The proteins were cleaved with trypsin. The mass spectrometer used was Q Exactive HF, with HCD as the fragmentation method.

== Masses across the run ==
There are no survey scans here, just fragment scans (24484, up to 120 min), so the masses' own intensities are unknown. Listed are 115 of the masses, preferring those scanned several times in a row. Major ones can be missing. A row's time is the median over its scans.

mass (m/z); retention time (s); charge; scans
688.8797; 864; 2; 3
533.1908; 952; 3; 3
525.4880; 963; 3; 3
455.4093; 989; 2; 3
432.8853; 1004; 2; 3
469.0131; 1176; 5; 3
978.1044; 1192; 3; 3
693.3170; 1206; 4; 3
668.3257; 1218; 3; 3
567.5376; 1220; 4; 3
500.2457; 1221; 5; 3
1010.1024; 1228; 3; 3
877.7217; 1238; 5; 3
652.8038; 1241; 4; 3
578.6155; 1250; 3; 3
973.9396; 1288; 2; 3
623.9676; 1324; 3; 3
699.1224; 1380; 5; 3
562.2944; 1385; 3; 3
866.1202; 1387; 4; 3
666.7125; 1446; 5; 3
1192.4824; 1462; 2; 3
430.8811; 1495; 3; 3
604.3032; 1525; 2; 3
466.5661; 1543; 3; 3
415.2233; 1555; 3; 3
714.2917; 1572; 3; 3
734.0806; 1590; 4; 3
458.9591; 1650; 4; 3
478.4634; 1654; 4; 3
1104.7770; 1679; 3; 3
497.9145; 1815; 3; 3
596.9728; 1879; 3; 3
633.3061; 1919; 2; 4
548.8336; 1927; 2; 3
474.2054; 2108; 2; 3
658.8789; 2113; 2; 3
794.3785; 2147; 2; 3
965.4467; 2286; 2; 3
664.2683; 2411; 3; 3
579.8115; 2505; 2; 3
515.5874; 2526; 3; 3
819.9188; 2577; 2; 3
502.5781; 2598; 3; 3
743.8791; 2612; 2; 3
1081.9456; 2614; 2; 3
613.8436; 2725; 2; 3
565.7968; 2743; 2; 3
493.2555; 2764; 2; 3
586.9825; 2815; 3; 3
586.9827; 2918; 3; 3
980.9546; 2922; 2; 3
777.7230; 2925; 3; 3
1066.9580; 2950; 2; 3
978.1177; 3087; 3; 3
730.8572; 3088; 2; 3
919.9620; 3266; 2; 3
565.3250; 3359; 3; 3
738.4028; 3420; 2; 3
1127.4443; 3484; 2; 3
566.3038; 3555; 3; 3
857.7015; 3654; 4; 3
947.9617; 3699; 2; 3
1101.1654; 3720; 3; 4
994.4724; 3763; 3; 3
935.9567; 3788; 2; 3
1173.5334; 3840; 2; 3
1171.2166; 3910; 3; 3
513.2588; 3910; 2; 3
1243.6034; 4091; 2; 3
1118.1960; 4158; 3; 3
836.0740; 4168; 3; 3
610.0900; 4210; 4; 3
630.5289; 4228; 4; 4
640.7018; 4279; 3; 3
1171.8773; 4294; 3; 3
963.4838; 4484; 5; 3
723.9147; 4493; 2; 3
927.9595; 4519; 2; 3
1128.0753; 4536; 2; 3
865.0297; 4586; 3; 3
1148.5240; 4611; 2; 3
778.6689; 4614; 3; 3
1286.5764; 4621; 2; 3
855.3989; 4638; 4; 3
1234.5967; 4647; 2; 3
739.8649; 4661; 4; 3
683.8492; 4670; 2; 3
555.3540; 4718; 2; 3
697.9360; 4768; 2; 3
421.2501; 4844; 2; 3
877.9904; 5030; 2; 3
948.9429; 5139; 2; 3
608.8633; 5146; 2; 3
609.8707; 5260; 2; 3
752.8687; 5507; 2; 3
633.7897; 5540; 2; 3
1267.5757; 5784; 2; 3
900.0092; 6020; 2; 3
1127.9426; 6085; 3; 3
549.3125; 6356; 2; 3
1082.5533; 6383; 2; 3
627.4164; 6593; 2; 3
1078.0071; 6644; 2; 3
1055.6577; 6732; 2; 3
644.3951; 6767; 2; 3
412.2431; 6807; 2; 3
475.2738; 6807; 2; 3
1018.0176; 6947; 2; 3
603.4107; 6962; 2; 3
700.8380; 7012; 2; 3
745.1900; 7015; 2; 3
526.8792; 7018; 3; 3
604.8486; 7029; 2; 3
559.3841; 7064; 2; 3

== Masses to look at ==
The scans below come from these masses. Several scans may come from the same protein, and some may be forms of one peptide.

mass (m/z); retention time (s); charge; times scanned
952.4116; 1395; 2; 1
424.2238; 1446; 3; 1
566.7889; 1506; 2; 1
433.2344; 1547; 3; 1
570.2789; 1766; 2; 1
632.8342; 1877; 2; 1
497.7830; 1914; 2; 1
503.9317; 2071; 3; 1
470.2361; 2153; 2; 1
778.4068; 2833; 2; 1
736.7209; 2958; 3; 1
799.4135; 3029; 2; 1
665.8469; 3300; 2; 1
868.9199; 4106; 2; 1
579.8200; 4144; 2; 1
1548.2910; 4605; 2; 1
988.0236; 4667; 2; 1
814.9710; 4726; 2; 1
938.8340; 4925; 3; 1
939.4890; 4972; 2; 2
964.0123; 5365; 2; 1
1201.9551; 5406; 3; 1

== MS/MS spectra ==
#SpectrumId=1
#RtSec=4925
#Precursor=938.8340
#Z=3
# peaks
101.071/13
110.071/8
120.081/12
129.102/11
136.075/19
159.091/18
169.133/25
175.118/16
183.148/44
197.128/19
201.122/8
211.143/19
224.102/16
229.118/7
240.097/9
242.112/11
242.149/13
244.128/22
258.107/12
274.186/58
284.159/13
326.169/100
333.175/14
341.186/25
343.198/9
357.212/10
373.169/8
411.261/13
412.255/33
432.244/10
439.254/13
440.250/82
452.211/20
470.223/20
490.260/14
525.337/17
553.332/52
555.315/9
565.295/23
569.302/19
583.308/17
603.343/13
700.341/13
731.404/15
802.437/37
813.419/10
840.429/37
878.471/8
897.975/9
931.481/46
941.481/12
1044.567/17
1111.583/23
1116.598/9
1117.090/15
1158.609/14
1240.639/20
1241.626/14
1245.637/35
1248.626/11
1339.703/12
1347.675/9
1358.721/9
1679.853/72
Suggested sequence: GSPIDLPVSGVIPGWVEGLQLMHVGEK
How sure: 99%
Labelled peaks:
mz,ion
333.175,y3
432.244,y4
569.302,y5
700.341,y6
813.419,y7
941.481,y8
1111.583,y10
1240.639,y11
1339.703,y12
1679.853,y15
840.429,y15++
1116.598,y21++
242.112,b3
470.223,b5
583.308,b6
129.102,y1-H2O
224.102,b3-H2O
452.211,b5-H2O
565.295,b6-H2O
555.315,a6
244.128,internal VSG
284.159,internal PVS
326.169,internal PID
343.198,internal VSGV
357.212,internal SGVI
412.255,internal GLQL
439.254,internal PIDL
440.250,internal PVSGV
553.332,internal PVSGVI
101.071,Imm-Q
110.071,Imm-H
159.091,Imm-W
1117.090,y21++ isotope

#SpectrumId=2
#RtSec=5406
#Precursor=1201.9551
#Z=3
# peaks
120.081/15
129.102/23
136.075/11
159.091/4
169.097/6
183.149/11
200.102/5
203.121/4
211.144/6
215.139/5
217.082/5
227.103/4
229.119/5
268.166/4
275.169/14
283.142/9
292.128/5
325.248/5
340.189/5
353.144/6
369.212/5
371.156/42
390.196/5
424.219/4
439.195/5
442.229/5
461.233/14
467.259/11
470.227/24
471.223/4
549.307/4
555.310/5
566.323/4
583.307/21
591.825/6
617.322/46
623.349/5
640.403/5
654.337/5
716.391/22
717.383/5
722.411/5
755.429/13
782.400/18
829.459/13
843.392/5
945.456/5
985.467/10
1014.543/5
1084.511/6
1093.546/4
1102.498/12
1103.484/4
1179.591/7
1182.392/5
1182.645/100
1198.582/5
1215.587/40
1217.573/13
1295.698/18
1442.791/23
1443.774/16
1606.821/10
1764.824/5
Suggested sequence: MVDDN(deam)GKDLLLPGTDVIAQYFLPANALVGVADGAK at M+2
How sure: 90%
Labelled peaks:
mz,ion
275.169,y3
390.196,y4
461.233,y5
617.322,y7
716.391,y8
1014.543,y11
1182.645,y13
591.825,y13++
1442.791,y15
1102.498,b10
1215.587,b11
1606.821,b31++
129.102,y1-H2O
583.307,y13-NH3++
203.121,a2
169.097,internal PA
183.149,internal LP-CO
200.102,internal AQ
211.144,internal LP
217.082,internal TD
229.119,internal DL
268.166,internal LPG
292.128,internal QY
369.212,internal LPGT
371.156,internal PGTD
424.219,internal YFL
439.195,internal QYF
467.259,internal PANAL
566.323,internal PANALV
120.081,Imm-F
136.075,Imm-Y

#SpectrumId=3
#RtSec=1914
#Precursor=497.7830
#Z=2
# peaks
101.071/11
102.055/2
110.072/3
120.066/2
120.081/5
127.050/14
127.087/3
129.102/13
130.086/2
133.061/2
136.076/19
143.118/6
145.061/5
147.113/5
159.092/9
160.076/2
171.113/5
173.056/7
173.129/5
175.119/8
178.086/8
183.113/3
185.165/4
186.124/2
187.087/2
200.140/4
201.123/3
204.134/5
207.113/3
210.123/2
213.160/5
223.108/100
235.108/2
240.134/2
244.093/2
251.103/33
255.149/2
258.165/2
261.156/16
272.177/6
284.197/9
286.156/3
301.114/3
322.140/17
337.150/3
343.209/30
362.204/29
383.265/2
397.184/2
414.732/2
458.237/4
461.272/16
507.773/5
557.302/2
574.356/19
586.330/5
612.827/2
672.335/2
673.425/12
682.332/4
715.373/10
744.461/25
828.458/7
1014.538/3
Suggested sequence: SYAVIVTGGK
How sure: 99%
Labelled peaks:
mz,ion
147.113,y1
204.134,y2
261.156,y3
362.204,y4
461.272,y5
574.356,y6
673.425,y7
744.461,y8
251.103,b2
322.140,b3
129.102,y1-H2O
130.086,y1-NH3
186.124,y2-H2O
223.108,a2
143.118,internal AV-CO
171.113,internal AV
173.129,internal VT-CO
183.113,internal VT-H2O
185.165,internal VI-CO
201.123,internal VT
207.113,internal YA-CO
213.160,internal VI
235.108,internal YA
284.197,internal AVI
383.265,internal AVIV
136.076,Imm-Y

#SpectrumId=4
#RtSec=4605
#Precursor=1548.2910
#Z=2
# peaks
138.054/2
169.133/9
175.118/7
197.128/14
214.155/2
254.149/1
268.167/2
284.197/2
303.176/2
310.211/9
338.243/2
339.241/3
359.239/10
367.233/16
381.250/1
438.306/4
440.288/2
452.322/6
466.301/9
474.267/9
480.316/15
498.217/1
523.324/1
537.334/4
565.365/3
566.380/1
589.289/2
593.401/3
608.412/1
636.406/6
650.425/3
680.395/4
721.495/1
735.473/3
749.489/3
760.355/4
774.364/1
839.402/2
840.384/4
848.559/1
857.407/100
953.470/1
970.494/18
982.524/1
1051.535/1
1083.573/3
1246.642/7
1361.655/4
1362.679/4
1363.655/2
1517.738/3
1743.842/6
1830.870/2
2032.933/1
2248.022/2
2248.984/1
Suggested sequence: LGIPVIGVVDTNSSPEGVDYIIPGNDDAIR
How sure: 90%
Labelled peaks:
mz,ion
175.118,y1
359.239,y3
474.267,y4
589.289,y5
760.355,y7
857.407,y8
970.494,y9
1083.573,y10
1246.642,y11
1361.655,y12
1517.738,y14
1743.842,y16
1830.870,y17
2248.022,y21
284.197,b3
381.250,b4
480.316,b5
593.401,b6
650.425,b7
749.489,b8
848.559,b9
839.402,y8-H2O
840.384,y8-NH3
953.470,y9-NH3
452.322,a5
721.495,a8
169.133,internal PV-CO
197.128,internal PV
268.167,internal GIP
310.211,internal IPV
367.233,internal GIPV
466.301,internal PVIGV
498.217,internal PEGVD
565.365,internal PVIGVV

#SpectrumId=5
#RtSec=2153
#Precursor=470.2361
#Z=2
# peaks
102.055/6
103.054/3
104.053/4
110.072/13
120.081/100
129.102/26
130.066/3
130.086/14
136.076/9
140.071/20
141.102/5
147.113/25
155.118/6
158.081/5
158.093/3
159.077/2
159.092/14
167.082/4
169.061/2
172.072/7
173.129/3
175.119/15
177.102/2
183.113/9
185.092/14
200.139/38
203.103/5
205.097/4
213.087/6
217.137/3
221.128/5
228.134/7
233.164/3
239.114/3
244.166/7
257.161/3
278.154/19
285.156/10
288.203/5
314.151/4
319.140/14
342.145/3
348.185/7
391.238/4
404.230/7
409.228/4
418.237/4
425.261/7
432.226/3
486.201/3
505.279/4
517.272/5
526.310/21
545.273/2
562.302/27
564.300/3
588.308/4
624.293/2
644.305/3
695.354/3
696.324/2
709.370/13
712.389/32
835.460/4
Suggested sequence: ETFGNIMK
How sure: 99%
Labelled peaks:
mz,ion
147.113,y1
278.154,y2
391.238,y3
505.279,y4
562.302,y5
709.370,y6
129.102,y1-H2O
130.086,y1-NH3
545.273,y5-NH3
213.087,b2-H2O
644.305,b6-H2O
102.055,a1
203.103,a2
285.156,internal GNI
319.140,internal FGN
432.226,internal FGNI
104.053,Imm-M
120.081,Imm-F

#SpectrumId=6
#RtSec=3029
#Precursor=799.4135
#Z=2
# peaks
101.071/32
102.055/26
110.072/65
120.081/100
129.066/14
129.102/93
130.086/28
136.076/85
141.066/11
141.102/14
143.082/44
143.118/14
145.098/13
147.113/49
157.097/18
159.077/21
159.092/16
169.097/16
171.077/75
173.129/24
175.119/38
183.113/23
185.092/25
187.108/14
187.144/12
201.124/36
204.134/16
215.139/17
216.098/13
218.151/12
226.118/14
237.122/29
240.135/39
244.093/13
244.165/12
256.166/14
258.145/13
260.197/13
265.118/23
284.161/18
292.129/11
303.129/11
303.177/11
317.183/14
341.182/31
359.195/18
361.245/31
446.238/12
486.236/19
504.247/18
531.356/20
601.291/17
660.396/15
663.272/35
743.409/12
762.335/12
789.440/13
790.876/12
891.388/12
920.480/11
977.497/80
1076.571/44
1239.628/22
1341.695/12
Suggested sequence: GTVTYVGMEEGITIK
How sure: 99%
Labelled peaks:
mz,ion
147.113,y1
260.197,y2
361.245,y3
531.356,y5
660.396,y6
789.440,y7
920.480,y8
977.497,y9
1076.571,y10
1239.628,y11
159.077,b2
258.145,b3
359.195,b4
129.102,y1-H2O
130.086,y1-NH3
141.066,b2-H2O
240.135,b3-H2O
341.182,b4-H2O
504.247,b5-H2O
102.055,Imm-E
136.076,Imm-Y

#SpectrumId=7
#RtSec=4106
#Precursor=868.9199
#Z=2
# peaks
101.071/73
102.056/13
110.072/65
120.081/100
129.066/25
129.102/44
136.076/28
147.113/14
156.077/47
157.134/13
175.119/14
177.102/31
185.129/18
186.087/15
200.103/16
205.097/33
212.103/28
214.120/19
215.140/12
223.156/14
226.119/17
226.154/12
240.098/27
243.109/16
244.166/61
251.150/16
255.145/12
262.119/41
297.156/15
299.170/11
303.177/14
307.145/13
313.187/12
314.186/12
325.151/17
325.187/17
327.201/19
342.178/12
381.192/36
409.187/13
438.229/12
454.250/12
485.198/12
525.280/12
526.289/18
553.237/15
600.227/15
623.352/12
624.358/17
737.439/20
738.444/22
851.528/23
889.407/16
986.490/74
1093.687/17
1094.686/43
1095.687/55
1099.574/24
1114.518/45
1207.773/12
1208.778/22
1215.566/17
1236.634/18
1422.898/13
Suggested sequence: GFGFITPQSGDDLFVH
How sure: 99%
Labelled peaks:
mz,ion
156.077,y1
255.145,y2
889.407,y8
1114.518,y10
1215.566,y11
205.097,b2
262.119,b3
409.187,b4
177.102,a2
381.192,a4
485.198,internal PQSGD
600.227,internal PQSGDD
101.071,Imm-Q
110.072,Imm-H
120.081,Imm-F

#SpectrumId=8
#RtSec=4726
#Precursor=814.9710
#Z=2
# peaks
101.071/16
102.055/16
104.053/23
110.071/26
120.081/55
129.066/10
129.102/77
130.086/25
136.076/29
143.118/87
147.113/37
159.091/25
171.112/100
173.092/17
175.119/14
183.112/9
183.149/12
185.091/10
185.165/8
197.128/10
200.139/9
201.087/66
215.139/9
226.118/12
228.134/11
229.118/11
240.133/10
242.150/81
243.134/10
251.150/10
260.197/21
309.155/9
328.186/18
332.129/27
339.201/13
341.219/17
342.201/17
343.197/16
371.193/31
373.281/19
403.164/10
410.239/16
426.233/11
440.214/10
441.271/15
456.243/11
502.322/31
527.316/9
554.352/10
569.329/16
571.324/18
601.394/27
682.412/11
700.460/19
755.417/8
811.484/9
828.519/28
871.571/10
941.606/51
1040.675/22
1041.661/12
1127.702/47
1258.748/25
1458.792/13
Suggested sequence: AVAEMSVLQVVELIK
How sure: 99%
Labelled peaks:
mz,ion
147.113,y1
260.197,y2
373.281,y3
502.322,y4
601.394,y5
700.460,y6
828.519,y7
941.606,y8
1040.675,y9
1127.702,y10
1258.748,y11
171.112,b2
242.150,b3
371.193,b4
129.102,y1-H2O
130.086,y1-NH3
811.484,y7-NH3
143.118,a2
343.197,a4
173.092,internal AE-CO
200.139,internal QV-CO
201.087,internal AE
215.139,internal EL-CO
228.134,internal QV
229.118,internal VE
243.134,internal EL
328.186,internal VVE
332.129,internal AEM
341.219,internal VLQ
342.201,internal VEL
441.271,internal VVEL
456.243,internal QVVE
101.071,Imm-Q
102.055,Imm-E
104.053,Imm-M

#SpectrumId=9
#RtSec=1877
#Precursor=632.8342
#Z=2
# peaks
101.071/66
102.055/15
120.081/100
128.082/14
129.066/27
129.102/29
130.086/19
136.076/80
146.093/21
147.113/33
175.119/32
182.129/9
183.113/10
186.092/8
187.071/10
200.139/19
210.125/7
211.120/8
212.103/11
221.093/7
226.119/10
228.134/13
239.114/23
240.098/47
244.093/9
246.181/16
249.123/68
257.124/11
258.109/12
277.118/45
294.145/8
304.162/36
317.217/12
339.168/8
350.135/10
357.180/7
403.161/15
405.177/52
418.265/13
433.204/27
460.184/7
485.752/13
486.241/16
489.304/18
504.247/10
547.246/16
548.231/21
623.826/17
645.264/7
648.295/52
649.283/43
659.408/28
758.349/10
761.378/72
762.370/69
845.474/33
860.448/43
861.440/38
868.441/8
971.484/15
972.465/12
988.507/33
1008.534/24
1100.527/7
Suggested sequence: QQYGEGIATAVK
How sure: 99%
Labelled peaks:
mz,ion
147.113,y1
246.181,y2
317.217,y3
418.265,y4
489.304,y5
659.408,y7
845.474,y9
1008.534,y10
257.124,b2
129.102,y1-H2O
130.086,y1-NH3
239.114,b2-H2O
240.098,b2-NH3
403.161,b3-NH3
460.184,b4-NH3
645.264,b6-H2O
758.349,b7-H2O
1100.527,b11-H2O
101.071,a1
623.826,precursor-H2O++
244.093,internal GEG
350.135,internal YGE
357.180,internal GEGI
102.055,Imm-E
136.076,Imm-Y

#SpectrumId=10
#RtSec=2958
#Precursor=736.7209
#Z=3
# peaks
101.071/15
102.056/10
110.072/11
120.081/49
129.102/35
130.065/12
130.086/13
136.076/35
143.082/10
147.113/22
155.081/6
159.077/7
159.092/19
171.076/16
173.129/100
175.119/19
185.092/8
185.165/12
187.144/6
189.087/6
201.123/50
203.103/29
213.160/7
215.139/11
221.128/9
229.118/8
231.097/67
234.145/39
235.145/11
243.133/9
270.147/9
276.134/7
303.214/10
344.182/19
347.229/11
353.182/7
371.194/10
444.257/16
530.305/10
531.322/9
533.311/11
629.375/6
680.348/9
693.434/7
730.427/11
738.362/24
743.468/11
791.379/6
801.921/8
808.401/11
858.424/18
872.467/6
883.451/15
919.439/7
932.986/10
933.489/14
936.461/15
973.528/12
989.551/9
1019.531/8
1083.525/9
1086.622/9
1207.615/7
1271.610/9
Suggested sequence: TEIVYSADDKLDDVILDRK
How sure: 99%
Labelled peaks:
mz,ion
147.113,y1
303.214,y2
531.322,y4
973.528,y8
1086.622,y9
801.921,y14++
883.451,y15++
932.986,y16++
231.097,b2
344.182,b3
129.102,y1-H2O
130.086,y1-NH3
203.103,a2
102.056,Imm-E
136.076,Imm-Y
933.489,y16++ isotope

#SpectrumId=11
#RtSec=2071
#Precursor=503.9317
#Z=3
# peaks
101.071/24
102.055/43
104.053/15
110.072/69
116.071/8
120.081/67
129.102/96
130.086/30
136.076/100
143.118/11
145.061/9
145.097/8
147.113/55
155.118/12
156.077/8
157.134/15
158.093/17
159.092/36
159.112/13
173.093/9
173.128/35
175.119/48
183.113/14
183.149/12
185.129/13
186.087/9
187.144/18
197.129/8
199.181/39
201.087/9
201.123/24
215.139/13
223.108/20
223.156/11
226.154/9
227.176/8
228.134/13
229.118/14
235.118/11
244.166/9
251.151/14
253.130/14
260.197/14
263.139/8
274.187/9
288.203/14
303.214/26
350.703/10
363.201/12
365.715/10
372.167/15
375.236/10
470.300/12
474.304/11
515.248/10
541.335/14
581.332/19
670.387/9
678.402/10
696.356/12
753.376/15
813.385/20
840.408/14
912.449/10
Suggested sequence: KVEIAESGDSSFIK
How sure: 99%
Labelled peaks:
mz,ion
147.113,y1
260.197,y2
581.332,y5
696.356,y6
753.376,y7
840.408,y8
470.300,b4
541.335,b5
670.387,b6
129.102,y1-H2O
130.086,y1-NH3
102.055,Imm-E
120.081,Imm-F

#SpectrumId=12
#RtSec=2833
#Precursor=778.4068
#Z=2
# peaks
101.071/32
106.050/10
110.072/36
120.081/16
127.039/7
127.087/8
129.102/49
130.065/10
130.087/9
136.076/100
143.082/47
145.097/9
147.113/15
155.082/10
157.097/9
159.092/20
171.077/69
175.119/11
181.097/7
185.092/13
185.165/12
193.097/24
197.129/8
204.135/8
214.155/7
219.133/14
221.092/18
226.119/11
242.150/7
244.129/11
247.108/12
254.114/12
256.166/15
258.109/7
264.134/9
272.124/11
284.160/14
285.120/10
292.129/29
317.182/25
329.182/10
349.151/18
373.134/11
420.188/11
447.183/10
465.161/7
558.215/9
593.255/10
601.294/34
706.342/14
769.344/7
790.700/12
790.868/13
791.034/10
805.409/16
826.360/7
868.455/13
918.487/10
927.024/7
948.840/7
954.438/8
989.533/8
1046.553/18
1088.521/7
Suggested sequence: VLKDEGYIAGYQIS
How sure: 85%
Labelled peaks:
mz,ion
106.050,y1
219.133,y2
805.409,b7
918.487,b8
989.533,b9
1046.553,b10
329.182,y3-H2O
185.165,a2
242.150,internal IAG
292.129,internal AGY
349.151,internal GYQ
420.188,internal AGYQ
465.161,internal DEGY
101.071,Imm-Q
136.076,Imm-Y

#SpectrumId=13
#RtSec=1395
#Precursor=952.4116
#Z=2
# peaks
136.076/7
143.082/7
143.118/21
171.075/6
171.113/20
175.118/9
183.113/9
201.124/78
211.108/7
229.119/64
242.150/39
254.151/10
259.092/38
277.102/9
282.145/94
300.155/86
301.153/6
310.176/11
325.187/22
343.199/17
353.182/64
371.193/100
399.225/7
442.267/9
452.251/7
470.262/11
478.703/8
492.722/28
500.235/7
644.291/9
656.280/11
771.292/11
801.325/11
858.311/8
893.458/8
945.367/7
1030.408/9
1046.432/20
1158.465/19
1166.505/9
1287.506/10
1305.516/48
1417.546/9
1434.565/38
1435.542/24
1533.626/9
Suggested sequence: EVAAVEGSDTGSHSTAGAEE
How sure: 90%
Labelled peaks:
mz,ion
277.102,y2
801.325,y8
1046.432,y11
1305.516,y14
1434.565,y15
1533.626,y16
229.119,b2
300.155,b3
371.193,b4
470.262,b5
259.092,y2-H2O
1287.506,y14-H2O
211.108,b2-H2O
282.145,b3-H2O
353.182,b4-H2O
452.251,b5-H2O
201.124,a2
343.199,a4
442.267,a5
143.082,internal AA
143.118,internal VA-CO
171.113,internal VA
242.150,internal VAA
301.153,internal TAGA

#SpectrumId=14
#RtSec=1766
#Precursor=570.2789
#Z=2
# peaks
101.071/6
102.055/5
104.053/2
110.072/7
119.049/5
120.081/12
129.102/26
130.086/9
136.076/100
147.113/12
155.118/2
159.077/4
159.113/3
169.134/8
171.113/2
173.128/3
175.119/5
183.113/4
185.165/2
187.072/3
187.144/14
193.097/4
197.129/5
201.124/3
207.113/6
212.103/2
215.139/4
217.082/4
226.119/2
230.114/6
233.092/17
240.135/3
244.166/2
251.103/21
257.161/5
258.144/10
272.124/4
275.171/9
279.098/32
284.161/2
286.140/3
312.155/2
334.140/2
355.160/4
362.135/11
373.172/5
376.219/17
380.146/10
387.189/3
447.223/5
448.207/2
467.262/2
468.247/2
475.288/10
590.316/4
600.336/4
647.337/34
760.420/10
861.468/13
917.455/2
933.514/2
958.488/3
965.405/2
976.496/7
Suggested sequence: YDTLGDVTQK
How sure: 90%
Labelled peaks:
mz,ion
147.113,y1
275.171,y2
376.219,y3
475.288,y4
590.316,y5
647.337,y6
760.420,y7
861.468,y8
976.496,y9
279.098,b2
380.146,b3
129.102,y1-H2O
130.086,y1-NH3
257.161,y2-H2O
258.144,y2-NH3
958.488,y9-H2O
362.135,b3-H2O
251.103,a2
171.113,internal LG
173.128,internal VT-CO
183.113,internal VT-H2O
187.144,internal TL-CO
197.129,internal TL-H2O
201.124,internal VT
212.103,internal TQ-H2O
215.139,internal TL
217.082,internal DT
230.114,internal TQ
272.124,internal GDV
286.140,internal LGD
373.172,internal GDVT
387.189,internal DTLG
101.071,Imm-Q
136.076,Imm-Y

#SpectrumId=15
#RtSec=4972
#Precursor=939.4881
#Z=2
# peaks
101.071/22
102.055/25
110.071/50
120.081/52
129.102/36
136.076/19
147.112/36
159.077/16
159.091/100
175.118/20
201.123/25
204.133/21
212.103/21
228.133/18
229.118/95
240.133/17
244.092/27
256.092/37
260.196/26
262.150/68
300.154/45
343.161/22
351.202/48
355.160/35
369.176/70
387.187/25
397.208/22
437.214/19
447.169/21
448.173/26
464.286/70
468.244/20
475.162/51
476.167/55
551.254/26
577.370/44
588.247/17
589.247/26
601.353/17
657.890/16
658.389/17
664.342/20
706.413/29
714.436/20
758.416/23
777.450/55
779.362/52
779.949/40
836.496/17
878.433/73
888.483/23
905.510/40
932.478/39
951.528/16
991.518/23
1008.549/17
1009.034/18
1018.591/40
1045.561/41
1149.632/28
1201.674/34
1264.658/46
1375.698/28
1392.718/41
Suggested sequence: LDASVQDMLQAELGFLK
How sure: 99%
Labelled peaks:
mz,ion
147.112,y1
260.196,y2
464.286,y4
577.370,y5
706.413,y6
777.450,y7
905.510,y8
1018.591,y9
1149.632,y10
1264.658,y11
1392.718,y12
229.118,b2
300.154,b3
387.187,b4
129.102,y1-H2O
888.483,y8-NH3
1375.698,y12-NH3
369.176,b4-H2O
468.244,b5-H2O
201.123,a2
343.161,internal VQD
101.071,Imm-Q
102.055,Imm-E
120.081,Imm-F

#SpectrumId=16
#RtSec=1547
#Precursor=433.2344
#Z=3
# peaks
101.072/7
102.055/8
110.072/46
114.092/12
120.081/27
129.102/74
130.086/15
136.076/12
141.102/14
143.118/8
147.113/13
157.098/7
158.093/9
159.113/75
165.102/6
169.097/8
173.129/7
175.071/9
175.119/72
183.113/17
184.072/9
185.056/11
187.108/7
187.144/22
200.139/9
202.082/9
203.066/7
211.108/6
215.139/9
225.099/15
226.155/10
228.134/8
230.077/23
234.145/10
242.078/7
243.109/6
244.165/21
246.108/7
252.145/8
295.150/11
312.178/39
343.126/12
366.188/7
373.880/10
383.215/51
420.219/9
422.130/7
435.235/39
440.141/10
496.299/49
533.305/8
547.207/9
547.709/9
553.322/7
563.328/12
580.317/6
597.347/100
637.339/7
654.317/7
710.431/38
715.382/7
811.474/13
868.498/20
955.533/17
Suggested sequence: INDSGTITLAHR
How sure: 99%
Labelled peaks:
mz,ion
175.119,y1
312.178,y2
383.215,y3
496.299,y4
597.347,y5
710.431,y6
811.474,y7
868.498,y8
955.533,y9
228.134,b2
158.093,y1-NH3
295.150,y2-NH3
366.188,y3-NH3
580.317,y5-NH3
211.108,b2-NH3
200.139,a2
175.071,internal DS-CO
185.056,internal DS-H2O
187.144,internal TI-CO
202.082,internal ND-CO
203.066,internal DS
215.139,internal TI
230.077,internal ND
246.108,internal SGT
110.072,Imm-H

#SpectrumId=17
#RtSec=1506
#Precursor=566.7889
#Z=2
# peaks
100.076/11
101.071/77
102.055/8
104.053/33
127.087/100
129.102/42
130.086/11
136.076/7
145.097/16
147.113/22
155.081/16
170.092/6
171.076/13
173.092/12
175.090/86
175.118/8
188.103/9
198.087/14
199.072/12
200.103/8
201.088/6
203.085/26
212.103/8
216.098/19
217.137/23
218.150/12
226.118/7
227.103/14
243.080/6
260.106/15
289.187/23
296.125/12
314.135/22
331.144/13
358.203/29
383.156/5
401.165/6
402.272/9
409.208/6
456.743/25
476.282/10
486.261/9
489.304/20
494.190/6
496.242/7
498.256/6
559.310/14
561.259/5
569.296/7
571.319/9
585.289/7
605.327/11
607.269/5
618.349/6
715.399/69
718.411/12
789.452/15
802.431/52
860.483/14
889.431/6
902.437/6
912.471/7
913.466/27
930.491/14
Suggested sequence: AMQSPESIAAK
How sure: 99%
Labelled peaks:
mz,ion
147.113,y1
218.150,y2
289.187,y3
402.272,y4
489.304,y5
618.349,y6
715.399,y7
358.203,y7++
802.431,y8
930.491,y9
203.085,b2
331.144,b3
129.102,y1-H2O
130.086,y1-NH3
912.471,y9-H2O
913.466,y9-NH3
456.743,y9-H2O++
175.090,a2
188.103,internal QS-CO
198.087,internal QS-H2O
216.098,internal QS
227.103,internal PE
260.106,internal MQ
296.125,internal SPE-H2O
314.135,internal SPE
401.165,internal SPES
498.256,internal PESIA
569.296,internal PESIAA
101.071,Imm-Q
102.055,Imm-E
104.053,Imm-M

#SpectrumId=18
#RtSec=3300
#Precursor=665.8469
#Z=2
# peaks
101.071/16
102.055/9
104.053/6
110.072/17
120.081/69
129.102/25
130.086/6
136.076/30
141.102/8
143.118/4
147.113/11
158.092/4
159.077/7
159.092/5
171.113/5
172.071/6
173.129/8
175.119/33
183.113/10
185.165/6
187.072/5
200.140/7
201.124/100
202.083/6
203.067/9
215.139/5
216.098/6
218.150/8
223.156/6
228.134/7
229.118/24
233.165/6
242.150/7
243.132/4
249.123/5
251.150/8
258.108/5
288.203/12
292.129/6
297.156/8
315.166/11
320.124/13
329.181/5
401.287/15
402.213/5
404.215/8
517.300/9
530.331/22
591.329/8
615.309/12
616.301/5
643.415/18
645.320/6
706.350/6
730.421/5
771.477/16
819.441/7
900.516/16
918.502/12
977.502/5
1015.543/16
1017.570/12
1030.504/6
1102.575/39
Suggested sequence: DLSDEQIELLR
How sure: 99%
Labelled peaks:
mz,ion
175.119,y1
288.203,y2
401.287,y3
530.331,y4
643.415,y5
771.477,y6
900.516,y7
1015.543,y8
1102.575,y9
229.118,b2
158.092,y1-NH3
201.124,a2
101.071,Imm-Q
102.055,Imm-E
Further peaks fit a co-eluting peptide: NSIVVIDATPFR, charge 2, m/z 666.37; its peaks: b2 202.083, b3 315.166, y5 591.329, y6 706.350, y7 819.441, y8 918.502, y9 1017.570

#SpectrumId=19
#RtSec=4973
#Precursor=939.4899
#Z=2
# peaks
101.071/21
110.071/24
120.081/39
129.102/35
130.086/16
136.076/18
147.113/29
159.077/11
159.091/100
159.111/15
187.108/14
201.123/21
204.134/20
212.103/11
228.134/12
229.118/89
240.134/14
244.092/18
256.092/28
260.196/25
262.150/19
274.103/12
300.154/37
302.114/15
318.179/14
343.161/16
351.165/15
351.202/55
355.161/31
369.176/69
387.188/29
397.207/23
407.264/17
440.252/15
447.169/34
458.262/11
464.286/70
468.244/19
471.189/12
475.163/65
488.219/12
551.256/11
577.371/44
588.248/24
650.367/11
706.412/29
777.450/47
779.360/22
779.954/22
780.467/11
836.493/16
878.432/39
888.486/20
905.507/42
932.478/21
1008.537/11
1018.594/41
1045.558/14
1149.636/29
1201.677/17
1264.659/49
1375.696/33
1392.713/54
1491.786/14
The same precursor as scan 15 and at about the same time. The peaks in common include scan 15's y5, y6, y7, y8, y9, y10, y11 and y12.
Suggested sequence: LDASVQDMLQAELGFLK
How sure: 99%
Labelled peaks:
mz,ion
147.113,y1
260.196,y2
407.264,y3
464.286,y4
577.371,y5
706.412,y6
777.450,y7
905.507,y8
1018.594,y9
1149.636,y10
1264.659,y11
1392.713,y12
1491.786,y13
229.118,b2
300.154,b3
387.188,b4
129.102,y1-H2O
130.086,y1-NH3
888.486,y8-NH3
1375.696,y12-NH3
369.176,b4-H2O
468.244,b5-H2O
201.123,a2
159.077,internal AS
159.111,internal SV-CO
187.108,internal SV
228.134,internal VQ
244.092,internal QD
256.092,internal DAS-H2O
274.103,internal DAS
318.179,internal LGF
343.161,internal VQD
488.219,internal QDML
101.071,Imm-Q
120.081,Imm-F

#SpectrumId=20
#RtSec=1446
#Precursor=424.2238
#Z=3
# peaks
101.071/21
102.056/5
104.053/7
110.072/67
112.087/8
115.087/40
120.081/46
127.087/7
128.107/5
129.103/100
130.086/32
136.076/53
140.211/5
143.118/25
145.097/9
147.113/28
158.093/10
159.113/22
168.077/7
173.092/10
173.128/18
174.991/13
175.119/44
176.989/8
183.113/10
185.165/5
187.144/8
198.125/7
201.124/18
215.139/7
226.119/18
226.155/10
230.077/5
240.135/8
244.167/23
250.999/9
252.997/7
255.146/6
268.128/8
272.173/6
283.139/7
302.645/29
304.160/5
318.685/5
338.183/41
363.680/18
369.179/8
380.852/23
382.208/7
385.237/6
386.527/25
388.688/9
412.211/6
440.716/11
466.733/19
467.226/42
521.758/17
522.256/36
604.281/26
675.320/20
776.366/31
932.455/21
Suggested sequence: LPQGVTAHEYR
How sure: 99%
Labelled peaks:
mz,ion
175.119,y1
338.183,y2
467.226,y3
604.281,y4
302.645,y4++
675.320,y5
776.366,y6
388.688,y6++
932.455,y8
466.733,y8++
386.527,y10+++
158.093,y1-NH3
521.758,y9-H2O++
522.256,y9-NH3++
145.097,internal TA-CO
173.092,internal TA
173.128,internal VT-CO
183.113,internal VT-H2O
198.125,internal PQ-CO
201.124,internal VT
226.119,internal PQ
283.139,internal PQG
382.208,internal PQGV
101.071,Imm-Q
102.056,Imm-E
110.072,Imm-H
112.087,Imm-R-NH3
136.076,Imm-Y

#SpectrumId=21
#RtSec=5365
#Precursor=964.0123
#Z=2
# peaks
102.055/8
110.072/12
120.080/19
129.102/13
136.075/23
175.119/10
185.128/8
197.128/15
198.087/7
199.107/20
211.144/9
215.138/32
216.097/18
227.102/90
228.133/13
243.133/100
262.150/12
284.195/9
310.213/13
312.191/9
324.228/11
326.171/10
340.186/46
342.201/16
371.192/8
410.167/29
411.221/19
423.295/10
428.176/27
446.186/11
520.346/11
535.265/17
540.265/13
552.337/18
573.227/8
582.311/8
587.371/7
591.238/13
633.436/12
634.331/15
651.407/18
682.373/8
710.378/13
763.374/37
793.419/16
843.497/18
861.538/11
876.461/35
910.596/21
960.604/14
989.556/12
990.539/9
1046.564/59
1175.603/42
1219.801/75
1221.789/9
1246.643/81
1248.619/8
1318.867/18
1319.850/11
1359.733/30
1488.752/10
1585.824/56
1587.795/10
Suggested sequence: IEVPEIAEGLIEVMAASR
How sure: 99%
Labelled peaks:
mz,ion
175.119,y1
262.150,y2
535.265,y5
634.331,y6
763.374,y7
876.461,y8
989.556,y9
1046.564,y10
1175.603,y11
1246.643,y12
1359.733,y13
1488.752,y14
1585.824,y15
793.419,y15++
243.133,b2
342.201,b3
215.138,a2
185.128,internal IA
197.128,internal VP
199.107,internal PE-CO
227.102,internal PE
284.195,internal GLI
326.171,internal EVP
340.186,internal PEI
371.192,internal IAEG
411.221,internal PEIA
540.265,internal PEIAE
102.055,Imm-E

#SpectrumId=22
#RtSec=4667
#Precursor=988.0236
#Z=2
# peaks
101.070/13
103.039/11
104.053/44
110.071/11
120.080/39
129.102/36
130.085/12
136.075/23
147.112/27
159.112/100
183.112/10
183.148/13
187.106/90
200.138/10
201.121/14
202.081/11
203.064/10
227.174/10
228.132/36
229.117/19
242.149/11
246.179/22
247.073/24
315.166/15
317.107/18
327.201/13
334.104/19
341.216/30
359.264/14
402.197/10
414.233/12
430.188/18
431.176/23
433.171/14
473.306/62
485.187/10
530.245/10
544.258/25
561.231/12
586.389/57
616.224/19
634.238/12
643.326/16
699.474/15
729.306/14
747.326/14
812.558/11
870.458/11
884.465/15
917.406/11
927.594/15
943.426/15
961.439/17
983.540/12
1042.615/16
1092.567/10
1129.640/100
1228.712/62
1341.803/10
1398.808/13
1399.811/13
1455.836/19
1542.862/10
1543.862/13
Suggested sequence: SVMDSGGLVSDDLIINLVK
How sure: 99%
Labelled peaks:
mz,ion
147.112,y1
246.179,y2
359.264,y3
473.306,y4
586.389,y5
699.474,y6
812.558,y7
927.594,y8
1042.615,y9
1129.640,y10
1228.712,y11
1341.803,y12
1398.808,y13
1455.836,y14
1542.862,y15
187.106,b2
433.171,b4
634.238,b7
747.326,b8
129.102,y1-H2O
130.085,y1-NH3
159.112,a2
200.138,internal IN-CO
201.121,internal DL-CO
202.081,internal SGG
203.064,internal DS
227.174,internal LI
228.132,internal IN
229.117,internal DL
247.073,internal MD
315.166,internal SGGL
317.107,internal DSGG
327.201,internal NLV
334.104,internal MDS
341.216,internal IIN
431.176,internal SDDL
104.053,Imm-M
1399.811,y13 isotope
1543.862,y15 isotope

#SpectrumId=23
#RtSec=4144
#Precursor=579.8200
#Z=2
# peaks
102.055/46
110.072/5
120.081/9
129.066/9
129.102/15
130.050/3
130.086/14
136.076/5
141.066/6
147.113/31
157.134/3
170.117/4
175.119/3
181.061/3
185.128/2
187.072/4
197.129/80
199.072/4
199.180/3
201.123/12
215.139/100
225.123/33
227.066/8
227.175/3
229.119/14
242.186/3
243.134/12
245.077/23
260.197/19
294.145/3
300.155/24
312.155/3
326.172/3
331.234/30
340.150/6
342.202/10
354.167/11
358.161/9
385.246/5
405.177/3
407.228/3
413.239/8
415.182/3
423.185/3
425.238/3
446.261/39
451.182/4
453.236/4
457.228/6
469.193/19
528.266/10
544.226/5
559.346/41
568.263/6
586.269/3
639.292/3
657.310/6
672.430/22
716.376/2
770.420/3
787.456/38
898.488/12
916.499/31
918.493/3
Suggested sequence: ELEDLLDALK
How sure: 99%
Labelled peaks:
mz,ion
147.113,y1
260.197,y2
331.234,y3
446.261,y4
559.346,y5
672.430,y6
787.456,y7
916.499,y8
243.134,b2
129.102,y1-H2O
130.086,y1-NH3
242.186,y2-H2O
898.488,y8-H2O
225.123,b2-H2O
354.167,b3-H2O
469.193,b4-H2O
102.055,a1
215.139,a2
157.134,internal AL-CO
185.128,internal AL
187.072,internal DA
199.180,internal LL-CO
201.123,internal DL-CO
227.066,internal ED-H2O
227.175,internal LL
229.119,internal DL
245.077,internal ED
300.155,internal LDA
340.150,internal LED-H2O
342.202,internal DLL
358.161,internal LED
413.239,internal LLDA
457.228,internal DLLD

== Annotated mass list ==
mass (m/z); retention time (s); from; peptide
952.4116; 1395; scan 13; EVAAVEGSDTGSHSTAGAEE
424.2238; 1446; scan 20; LPQGVTAHEYR
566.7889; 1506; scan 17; AMQSPESIAAK
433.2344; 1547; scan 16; INDSGTITLAHR
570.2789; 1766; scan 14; YDTLGDVTQK
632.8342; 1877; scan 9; QQYGEGIATAVK
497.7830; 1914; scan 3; SYAVIVTGGK
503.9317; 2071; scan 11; KVEIAESGDSSFIK
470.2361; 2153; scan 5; ETFGNIMK
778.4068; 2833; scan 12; VLKDEGYIAGYQIS
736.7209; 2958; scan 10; TEIVYSADDKLDDVILDRK
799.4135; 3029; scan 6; GTVTYVGMEEGITIK
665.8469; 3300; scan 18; DLSDEQIELLR
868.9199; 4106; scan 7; GFGFITPQSGDDLFVH
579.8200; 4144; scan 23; ELEDLLDALK
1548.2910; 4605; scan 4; LGIPVIGVVDTNSSPEGVDYIIPGNDDAIR
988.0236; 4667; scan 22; SVMDSGGLVSDDLIINLVK
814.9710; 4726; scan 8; AVAEMSVLQVVELIK
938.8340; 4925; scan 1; GSPIDLPVSGVIPGWVEGLQLMHVGEK
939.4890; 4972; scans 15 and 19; LDASVQDMLQAELGFLK
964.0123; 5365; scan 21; IEVPEIAEGLIEVMAASR
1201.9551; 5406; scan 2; MVDDN(deam)GKDLLLPGTDVIAQYFLPANALVGVADGAK at M+2